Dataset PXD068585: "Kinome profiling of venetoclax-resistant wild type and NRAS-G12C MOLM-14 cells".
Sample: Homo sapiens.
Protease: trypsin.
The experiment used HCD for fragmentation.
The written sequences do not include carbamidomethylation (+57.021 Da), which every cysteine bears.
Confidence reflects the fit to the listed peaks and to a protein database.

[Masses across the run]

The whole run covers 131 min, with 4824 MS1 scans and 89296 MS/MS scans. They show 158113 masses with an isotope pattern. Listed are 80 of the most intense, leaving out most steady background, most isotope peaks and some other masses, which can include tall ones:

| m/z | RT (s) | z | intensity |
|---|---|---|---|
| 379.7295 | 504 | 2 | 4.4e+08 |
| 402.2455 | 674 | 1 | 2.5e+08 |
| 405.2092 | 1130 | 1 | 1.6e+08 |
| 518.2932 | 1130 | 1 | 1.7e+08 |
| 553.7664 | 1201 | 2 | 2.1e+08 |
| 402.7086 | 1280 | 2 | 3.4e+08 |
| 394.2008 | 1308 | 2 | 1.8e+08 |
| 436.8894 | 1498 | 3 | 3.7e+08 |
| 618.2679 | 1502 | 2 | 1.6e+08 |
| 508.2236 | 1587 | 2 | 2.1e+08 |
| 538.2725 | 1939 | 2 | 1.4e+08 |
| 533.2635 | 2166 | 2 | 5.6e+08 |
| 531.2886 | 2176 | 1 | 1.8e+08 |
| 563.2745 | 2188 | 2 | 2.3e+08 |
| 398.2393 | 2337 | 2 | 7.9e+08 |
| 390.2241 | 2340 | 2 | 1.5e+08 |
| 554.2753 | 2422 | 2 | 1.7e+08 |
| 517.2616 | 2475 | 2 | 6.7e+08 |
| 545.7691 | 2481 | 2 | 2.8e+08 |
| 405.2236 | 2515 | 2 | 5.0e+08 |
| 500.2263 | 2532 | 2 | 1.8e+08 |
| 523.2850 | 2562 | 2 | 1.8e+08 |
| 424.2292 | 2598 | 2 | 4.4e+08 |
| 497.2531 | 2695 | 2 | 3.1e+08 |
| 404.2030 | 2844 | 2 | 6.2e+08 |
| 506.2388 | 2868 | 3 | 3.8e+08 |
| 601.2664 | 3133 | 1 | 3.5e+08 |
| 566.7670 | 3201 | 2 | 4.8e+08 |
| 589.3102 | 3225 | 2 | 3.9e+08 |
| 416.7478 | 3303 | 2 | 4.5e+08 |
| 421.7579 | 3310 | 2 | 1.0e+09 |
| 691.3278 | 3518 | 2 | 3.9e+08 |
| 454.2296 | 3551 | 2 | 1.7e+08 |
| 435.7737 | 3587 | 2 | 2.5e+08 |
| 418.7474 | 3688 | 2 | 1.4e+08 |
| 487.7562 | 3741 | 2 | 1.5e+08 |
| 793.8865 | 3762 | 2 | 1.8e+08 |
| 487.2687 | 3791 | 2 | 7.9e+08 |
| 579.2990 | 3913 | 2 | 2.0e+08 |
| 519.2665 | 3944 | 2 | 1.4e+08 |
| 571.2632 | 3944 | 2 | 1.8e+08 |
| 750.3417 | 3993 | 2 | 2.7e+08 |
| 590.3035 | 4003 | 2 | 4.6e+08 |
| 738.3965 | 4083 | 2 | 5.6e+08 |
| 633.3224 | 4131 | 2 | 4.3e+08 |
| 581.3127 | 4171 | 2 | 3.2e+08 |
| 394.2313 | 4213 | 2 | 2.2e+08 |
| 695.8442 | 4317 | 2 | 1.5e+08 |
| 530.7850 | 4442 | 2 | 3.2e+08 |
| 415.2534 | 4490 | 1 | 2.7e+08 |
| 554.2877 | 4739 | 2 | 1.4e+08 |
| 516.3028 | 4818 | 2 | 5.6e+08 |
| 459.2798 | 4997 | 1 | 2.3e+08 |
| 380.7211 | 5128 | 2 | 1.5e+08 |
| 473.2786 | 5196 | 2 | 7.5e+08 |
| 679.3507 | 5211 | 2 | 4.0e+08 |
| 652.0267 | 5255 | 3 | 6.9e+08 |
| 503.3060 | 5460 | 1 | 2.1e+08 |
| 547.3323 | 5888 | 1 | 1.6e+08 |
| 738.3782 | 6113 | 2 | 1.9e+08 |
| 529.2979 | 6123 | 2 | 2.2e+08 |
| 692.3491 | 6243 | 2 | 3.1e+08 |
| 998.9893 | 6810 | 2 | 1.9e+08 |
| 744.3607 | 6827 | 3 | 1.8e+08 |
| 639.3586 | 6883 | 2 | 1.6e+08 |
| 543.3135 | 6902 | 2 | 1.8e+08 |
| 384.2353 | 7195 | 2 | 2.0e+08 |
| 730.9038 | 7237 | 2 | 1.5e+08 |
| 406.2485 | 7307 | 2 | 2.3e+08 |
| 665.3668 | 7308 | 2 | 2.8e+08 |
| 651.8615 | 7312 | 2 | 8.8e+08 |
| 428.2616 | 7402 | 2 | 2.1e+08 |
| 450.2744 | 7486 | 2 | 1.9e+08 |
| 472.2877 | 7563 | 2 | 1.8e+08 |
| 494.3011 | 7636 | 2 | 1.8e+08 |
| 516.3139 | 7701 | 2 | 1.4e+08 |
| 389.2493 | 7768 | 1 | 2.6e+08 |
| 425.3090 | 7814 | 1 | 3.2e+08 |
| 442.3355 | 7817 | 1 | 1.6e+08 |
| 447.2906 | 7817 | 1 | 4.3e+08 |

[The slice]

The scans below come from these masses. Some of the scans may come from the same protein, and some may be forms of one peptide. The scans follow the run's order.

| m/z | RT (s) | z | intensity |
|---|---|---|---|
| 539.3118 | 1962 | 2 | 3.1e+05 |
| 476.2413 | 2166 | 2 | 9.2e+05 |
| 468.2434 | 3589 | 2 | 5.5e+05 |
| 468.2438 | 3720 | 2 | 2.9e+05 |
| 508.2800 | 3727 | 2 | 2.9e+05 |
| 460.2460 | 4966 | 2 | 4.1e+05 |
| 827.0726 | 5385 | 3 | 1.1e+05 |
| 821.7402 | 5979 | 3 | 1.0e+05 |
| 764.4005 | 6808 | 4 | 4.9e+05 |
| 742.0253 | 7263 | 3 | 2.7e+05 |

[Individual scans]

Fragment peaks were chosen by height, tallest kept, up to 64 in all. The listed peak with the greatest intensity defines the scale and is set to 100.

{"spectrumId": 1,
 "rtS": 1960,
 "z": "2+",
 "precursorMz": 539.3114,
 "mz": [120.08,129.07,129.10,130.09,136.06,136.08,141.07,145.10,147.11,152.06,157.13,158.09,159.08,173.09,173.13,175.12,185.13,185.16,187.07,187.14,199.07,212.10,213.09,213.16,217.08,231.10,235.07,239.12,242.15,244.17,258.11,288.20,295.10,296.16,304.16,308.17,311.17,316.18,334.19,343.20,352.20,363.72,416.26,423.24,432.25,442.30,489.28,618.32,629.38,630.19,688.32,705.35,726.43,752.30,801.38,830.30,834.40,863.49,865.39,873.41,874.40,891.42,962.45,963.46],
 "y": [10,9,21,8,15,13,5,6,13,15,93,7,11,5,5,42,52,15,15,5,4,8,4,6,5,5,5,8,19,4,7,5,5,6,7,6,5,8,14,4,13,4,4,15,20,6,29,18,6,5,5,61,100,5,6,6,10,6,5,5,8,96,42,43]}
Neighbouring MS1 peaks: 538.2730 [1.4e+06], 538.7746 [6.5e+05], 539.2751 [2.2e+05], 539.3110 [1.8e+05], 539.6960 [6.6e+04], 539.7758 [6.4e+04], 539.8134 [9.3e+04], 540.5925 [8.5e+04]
Candidate: LTHPNVVAAR
Posterior probability: 99%
Source protein: Inhibitor of nuclear factor kappa-B kinase subunit beta (IKBKB, O14920)
Ions assigned:
- y1-NH3, 158.09
- y1, 175.12
- a2, 187.14
- int PNV, 311.17
- b3-H2O, 334.19
- b3, 352.20
- y7²⁺, 363.72
- y4, 416.26
- y8²⁺, 432.25
- y6, 629.38
- y7, 726.43
- y8, 863.49
Probable second peptide in the scan: LAGESESNLR/2 at m/z 538.27, with b2 185.13, b3 242.15, y2 288.20, y4 489.28, y5 618.32, y6 705.35, y7 834.40, y8 891.42, y9 962.45

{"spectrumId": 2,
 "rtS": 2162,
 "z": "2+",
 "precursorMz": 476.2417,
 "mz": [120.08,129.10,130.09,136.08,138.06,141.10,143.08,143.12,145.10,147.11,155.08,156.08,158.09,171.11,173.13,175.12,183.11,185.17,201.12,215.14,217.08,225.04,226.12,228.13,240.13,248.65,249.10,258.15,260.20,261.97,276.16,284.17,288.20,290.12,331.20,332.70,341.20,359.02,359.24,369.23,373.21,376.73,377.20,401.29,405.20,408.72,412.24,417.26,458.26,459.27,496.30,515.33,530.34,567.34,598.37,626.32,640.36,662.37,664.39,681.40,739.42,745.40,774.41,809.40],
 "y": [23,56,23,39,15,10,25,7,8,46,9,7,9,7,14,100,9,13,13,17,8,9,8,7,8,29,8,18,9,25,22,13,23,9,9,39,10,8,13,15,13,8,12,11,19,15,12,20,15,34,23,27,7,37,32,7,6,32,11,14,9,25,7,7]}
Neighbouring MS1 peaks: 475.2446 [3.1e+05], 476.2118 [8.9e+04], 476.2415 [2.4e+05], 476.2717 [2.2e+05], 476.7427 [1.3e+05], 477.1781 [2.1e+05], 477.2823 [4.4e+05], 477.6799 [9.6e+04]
Candidate: AAM(ox)M(ox)NLLR
Posterior probability: 99%
Source protein: Inhibitor of nuclear factor kappa-B kinase subunit beta (IKBKB, O14920)
Ions assigned:
- b2, 143.08
- y1-NH3, 158.09
- y1, 175.12
- b3-CH4SO, 226.12
- y2, 288.20
- b3, 290.12
- y6-CH4SO²⁺, 373.21
- y3, 401.29
- y6²⁺, 405.20
- y4, 515.33
- y5-CH4SO, 598.37
- y5, 662.37
- y6-CH4SO, 745.40
- y6, 809.40

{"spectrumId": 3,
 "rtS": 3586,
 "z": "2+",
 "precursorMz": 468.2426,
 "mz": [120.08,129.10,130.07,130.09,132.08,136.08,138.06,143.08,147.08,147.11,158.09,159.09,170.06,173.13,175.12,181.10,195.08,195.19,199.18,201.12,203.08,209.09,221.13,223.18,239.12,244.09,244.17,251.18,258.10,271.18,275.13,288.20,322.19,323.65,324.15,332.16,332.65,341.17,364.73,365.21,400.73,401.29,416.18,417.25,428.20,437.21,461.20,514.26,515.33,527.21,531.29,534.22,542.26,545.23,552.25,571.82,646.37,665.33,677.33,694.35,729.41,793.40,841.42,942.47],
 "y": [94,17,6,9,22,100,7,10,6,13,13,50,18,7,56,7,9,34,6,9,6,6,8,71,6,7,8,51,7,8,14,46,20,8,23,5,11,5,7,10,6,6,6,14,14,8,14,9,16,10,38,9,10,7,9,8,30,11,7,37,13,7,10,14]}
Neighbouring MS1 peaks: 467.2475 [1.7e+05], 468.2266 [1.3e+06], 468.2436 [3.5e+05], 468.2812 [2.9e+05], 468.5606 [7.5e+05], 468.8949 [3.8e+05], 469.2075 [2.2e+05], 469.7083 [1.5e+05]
Compared with scan 2, the neutral mass is about 16.00 Da lighter. Shared peaks include scan 2's b2, y1, y2, y3 and y4. Moved by the same mass: that scan's y5 to 646.37, y6 to 793.40.
Candidate: AAM(ox)MNLLR
Posterior probability: 95%
Source protein: Inhibitor of nuclear factor kappa-B kinase subunit beta (IKBKB, O14920)
Ions assigned:
- b2, 143.08
- y1-NH3, 158.09
- y1, 175.12
- y2-NH3, 271.18
- y2, 288.20
- y3, 401.29
- y4, 515.33
- y5, 646.37
- y6-CH4SO, 729.41
- y6, 793.40

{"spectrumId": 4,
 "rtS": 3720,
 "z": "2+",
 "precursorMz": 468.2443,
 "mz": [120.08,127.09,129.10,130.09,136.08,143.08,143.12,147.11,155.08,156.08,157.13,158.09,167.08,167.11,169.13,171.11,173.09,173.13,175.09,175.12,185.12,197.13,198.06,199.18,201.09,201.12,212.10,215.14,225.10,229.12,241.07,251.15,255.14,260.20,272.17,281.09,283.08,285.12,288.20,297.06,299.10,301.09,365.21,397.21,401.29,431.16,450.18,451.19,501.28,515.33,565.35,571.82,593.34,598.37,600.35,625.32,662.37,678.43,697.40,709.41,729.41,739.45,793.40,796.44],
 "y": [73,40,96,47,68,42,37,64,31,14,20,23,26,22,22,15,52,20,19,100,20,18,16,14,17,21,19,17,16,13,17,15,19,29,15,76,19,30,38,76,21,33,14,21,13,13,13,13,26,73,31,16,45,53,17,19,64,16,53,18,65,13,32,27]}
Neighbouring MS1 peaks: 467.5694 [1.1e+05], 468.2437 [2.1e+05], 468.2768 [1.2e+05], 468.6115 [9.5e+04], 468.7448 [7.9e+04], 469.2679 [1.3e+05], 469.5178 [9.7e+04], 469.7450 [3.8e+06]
The same precursor as scan 3, but 2 min later. A modification may sit on another residue here, which would move the fragments between the two sites. Recurring here: that scan's b2, y1, y2, y3, y4 and y6.
Candidate: AAMM(ox)NLLR
Posterior probability: 98%
Source protein: Inhibitor of nuclear factor kappa-B kinase subunit beta (IKBKB, O14920)
Ions assigned:
- b2, 143.08
- y1-NH3, 158.09
- y1, 175.12
- y2, 288.20
- y6-CH4SO²⁺, 365.21
- y6²⁺, 397.21
- y3, 401.29
- y4, 515.33
- y5-CH4SO, 598.37
- y5, 662.37
- y6-CH4SO, 729.41
- y6, 793.40
Probable second peptide in the scan: RPEPIIPVTQPR/3 at m/z 468.28, with y2 272.17, y4 501.28, b5 593.34, y5 600.35, y6 697.40

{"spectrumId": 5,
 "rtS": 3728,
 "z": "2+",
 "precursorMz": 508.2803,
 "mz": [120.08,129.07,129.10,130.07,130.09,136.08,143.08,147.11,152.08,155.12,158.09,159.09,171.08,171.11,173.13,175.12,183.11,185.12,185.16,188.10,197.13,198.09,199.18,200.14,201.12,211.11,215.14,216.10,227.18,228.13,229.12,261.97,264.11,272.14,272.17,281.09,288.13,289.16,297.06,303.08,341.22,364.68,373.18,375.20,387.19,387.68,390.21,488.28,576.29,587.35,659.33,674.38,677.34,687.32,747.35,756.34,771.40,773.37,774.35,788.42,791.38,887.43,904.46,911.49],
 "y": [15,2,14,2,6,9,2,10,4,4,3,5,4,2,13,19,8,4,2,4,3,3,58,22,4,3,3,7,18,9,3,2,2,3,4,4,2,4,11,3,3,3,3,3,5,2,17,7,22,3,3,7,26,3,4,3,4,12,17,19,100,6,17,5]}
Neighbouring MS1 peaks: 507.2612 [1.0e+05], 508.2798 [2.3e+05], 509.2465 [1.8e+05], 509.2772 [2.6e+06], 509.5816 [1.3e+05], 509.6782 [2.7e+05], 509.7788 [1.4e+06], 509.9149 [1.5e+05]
Candidate: NLNSVLAER
Posterior probability: 99%
Source protein: Inhibitor of nuclear factor kappa-B kinase subunit beta (IKBKB, O14920)
Ions assigned:
- y1-NH3, 158.09
- y1, 175.12
- a2, 200.14
- b2-NH3, 211.11
- b2, 228.13
- y3, 375.20
- y4, 488.28
- y5, 587.35
- y6, 674.38
- y7-NH3, 771.40
- y7, 788.42

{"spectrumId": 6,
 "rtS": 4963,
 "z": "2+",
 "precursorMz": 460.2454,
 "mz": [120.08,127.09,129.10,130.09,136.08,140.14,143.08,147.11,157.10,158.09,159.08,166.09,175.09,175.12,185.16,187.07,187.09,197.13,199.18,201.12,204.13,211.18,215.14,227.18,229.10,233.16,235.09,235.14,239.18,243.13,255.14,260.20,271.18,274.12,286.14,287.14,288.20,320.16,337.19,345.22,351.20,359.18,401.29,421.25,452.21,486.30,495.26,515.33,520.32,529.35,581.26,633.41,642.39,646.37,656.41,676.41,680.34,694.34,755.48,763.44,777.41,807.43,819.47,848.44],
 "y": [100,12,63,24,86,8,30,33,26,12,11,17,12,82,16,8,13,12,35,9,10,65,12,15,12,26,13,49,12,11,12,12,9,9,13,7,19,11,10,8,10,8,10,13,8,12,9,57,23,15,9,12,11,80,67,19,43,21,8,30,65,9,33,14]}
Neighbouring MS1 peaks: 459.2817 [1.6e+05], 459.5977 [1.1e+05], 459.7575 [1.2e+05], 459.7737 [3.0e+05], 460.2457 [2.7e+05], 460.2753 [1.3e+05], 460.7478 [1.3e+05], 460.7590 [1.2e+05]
Compared with scan 3, the neutral mass is about 15.99 Da lighter. Shared peaks include that scan's b2, y1, y2, y3, y4 and y5. Moved by the same mass: that scan's y6 to 777.41.
Candidate: AAMMNLLR
Posterior probability: 99%
Source protein: Inhibitor of nuclear factor kappa-B kinase subunit beta (IKBKB, O14920)
Ions assigned:
- b2, 143.08
- y1-NH3, 158.09
- y1, 175.12
- y2-NH3, 271.18
- b3, 274.12
- y2, 288.20
- int MNL, 359.18
- y3, 401.29
- y4, 515.33
- y5, 646.37
- y6, 777.41
- y7, 848.44

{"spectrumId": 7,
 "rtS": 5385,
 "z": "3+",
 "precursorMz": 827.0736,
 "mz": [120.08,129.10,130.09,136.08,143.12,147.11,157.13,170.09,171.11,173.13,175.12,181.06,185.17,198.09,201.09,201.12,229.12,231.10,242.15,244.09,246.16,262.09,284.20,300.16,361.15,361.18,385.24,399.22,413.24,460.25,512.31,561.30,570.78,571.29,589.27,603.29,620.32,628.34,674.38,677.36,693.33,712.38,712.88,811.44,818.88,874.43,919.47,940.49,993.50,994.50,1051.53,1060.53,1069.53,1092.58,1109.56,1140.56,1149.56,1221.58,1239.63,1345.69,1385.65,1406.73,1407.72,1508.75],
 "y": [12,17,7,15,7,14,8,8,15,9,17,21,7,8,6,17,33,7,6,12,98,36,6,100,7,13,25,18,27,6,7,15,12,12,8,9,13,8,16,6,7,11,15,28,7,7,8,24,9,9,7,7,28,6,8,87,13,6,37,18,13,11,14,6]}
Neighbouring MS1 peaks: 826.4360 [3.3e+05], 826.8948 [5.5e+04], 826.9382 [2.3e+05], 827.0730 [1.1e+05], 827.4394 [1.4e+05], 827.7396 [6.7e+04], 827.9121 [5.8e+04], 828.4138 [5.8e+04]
Candidate: NM(ox)VTGTIHTYPVTEDESLQSLK
Posterior probability: 90%
Source protein: Inhibitor of nuclear factor kappa-B kinase subunit beta (IKBKB, O14920)
Ions assigned:
- y1-H2O, 129.10
- y1-NH3, 130.09
- imm Y, 136.08
- y1, 147.11
- b2-CH4SO, 198.09
- b2, 262.09
- b3, 361.15
- y8, 919.47
- y19-NH3²⁺, 1051.53
- y20²⁺, 1109.56
- y10, 1149.56
- y12, 1345.69
- y13, 1508.75

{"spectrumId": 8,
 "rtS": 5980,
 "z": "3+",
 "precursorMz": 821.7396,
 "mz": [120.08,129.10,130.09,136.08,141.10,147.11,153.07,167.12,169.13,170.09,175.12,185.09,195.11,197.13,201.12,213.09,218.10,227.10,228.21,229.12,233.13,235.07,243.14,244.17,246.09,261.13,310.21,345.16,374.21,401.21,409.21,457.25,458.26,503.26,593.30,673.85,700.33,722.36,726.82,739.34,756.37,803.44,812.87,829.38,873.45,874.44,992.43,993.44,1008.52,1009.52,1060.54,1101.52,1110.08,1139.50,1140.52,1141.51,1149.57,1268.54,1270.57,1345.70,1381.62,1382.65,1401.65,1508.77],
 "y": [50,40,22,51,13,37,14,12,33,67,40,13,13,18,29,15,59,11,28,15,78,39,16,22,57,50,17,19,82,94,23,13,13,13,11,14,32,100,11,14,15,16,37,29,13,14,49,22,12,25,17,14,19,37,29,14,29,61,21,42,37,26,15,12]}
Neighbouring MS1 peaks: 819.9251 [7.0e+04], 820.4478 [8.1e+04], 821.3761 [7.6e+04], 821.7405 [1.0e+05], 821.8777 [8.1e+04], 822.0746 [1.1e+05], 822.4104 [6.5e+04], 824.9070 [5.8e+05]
Against scan 7, the neutral mass is about 16.00 Da lighter. Shared peaks include that scan's y1, y10, y12 and y13. Shifted by that mass: scan 7's b2 to 246.09, b3 to 345.16.
Candidate: NMVTGTIHTYPVTEDESLQSLK
Posterior probability: 90%
Source protein: Inhibitor of nuclear factor kappa-B kinase subunit beta (IKBKB, O14920)
Ions assigned:
- y1-H2O, 129.10
- y1-NH3, 130.09
- imm Y, 136.08
- y1, 147.11
- a2, 218.10
- b2, 246.09
- b3, 345.16
- y4-NH3, 458.26
- b7-NH3, 700.33
- y18²⁺, 1009.52
- b10-NH3, 1101.52
- y10, 1149.57
- y12, 1345.70
- y13, 1508.77

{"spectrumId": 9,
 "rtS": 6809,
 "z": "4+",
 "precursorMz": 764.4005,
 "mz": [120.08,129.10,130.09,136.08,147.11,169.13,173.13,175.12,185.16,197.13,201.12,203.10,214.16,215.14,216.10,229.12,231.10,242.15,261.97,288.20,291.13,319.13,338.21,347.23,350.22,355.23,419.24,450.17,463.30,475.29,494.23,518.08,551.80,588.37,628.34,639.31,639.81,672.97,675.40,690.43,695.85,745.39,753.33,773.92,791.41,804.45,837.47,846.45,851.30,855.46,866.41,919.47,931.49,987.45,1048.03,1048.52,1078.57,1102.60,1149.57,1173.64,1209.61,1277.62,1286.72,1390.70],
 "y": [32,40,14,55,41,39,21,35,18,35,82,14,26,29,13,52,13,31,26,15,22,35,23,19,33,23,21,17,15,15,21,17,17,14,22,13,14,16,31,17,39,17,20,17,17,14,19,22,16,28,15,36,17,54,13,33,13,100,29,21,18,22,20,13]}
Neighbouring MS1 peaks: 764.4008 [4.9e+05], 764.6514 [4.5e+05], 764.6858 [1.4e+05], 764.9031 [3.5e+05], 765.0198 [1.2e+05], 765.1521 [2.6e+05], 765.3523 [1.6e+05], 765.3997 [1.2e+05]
Against scan 7, the neutral mass is about 575.37 Da heavier. The peaks in common include that scan's y1, y8 and y10. Moved by the same mass: that scan's b2 to 837.47 (b7 here).
Candidate: LVHILNM(ox)VTGTIHTYPVTEDESLQSLK
Posterior probability: 99%
Source protein: Inhibitor of nuclear factor kappa-B kinase subunit beta (IKBKB, O14920)
Ions assigned:
- y1-H2O, 129.10
- y1-NH3, 130.09
- imm Y, 136.08
- y1, 147.11
- a2, 185.16
- y6²⁺, 338.21
- y3, 347.23
- b3, 350.22
- b7²⁺, 419.24
- b4, 463.30
- y4, 475.29
- y5, 588.37
- y6, 675.40
- b6, 690.43
- b14²⁺, 773.92
- y7, 804.45
- b7, 837.47
- b15-H2O²⁺, 846.45
- b15²⁺, 855.46
- y8, 919.47
- y9, 1048.52
- y10, 1149.57

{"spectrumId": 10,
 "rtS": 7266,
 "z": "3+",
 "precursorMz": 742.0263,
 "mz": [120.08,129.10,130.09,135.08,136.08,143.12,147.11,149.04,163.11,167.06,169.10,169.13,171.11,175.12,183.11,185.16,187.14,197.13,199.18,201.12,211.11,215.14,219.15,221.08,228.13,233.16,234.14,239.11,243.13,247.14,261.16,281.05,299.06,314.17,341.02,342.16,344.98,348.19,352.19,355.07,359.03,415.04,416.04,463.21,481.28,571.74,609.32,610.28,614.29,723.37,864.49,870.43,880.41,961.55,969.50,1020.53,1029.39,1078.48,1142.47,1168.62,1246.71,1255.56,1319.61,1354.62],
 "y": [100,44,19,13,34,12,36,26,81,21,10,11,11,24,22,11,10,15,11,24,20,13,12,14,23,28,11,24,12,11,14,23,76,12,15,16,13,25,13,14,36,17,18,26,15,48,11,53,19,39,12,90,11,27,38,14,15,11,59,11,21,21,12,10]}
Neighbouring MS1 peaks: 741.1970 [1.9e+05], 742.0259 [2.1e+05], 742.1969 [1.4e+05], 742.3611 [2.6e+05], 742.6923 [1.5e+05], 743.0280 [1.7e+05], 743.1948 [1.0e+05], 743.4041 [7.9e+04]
Candidate: LNEGHTLDM(ox)DLVFLFDNSK
Posterior probability: 99%
Source protein: Inhibitor of nuclear factor kappa-B kinase subunit beta (IKBKB, O14920)
Ions assigned:
- imm F, 120.08
- y1-H2O, 129.10
- y1-NH3, 130.09
- y1, 147.11
- int TL-CO, 187.14
- int TL-H2O, 197.13
- b2-NH3, 211.11
- int TL, 215.14
- int VF-CO, 219.15
- b2, 228.13
- int FL-CO, 233.16
- y2, 234.14
- int VF, 247.14
- int FL, 261.16
- y3, 348.19
- y4, 463.21
- b10²⁺, 571.74
- y5, 610.28
- y6, 723.37
- y7, 870.43
- b8, 880.41
- y8, 969.50
- b10-CH4SO, 1078.48
- b10, 1142.47
- b11, 1255.56
- b12, 1354.62

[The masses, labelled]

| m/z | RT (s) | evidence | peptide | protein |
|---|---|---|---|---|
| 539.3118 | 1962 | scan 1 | LTHPNVVAAR | IKBKB |
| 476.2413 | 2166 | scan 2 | AAM(ox)M(ox)NLLR | IKBKB |
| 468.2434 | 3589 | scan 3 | AAM(ox)MNLLR | IKBKB |
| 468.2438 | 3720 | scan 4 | AAMM(ox)NLLR | IKBKB |
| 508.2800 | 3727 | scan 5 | NLNSVLAER | IKBKB |
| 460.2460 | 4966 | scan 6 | AAMMNLLR | IKBKB |
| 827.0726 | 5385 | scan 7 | NM(ox)VTGTIHTYPVTEDESLQSLK | IKBKB |
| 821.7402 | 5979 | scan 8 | NMVTGTIHTYPVTEDESLQSLK | IKBKB |
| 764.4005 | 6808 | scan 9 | LVHILNM(ox)VTGTIHTYPVTEDESLQSLK | IKBKB |
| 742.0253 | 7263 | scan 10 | LNEGHTLDM(ox)DLVFLFDNSK | IKBKB |

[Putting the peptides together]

- Scans 1, 2, 3, 4, 5, 6, 7, 8, 9 and 10: 6 peptides of Inhibitor of nuclear factor kappa-B kinase subunit beta (IKBKB, O14920). These scans cover residues 68-77, 264-272, 311-337, 376-394 and 453-460 of its 756 residues.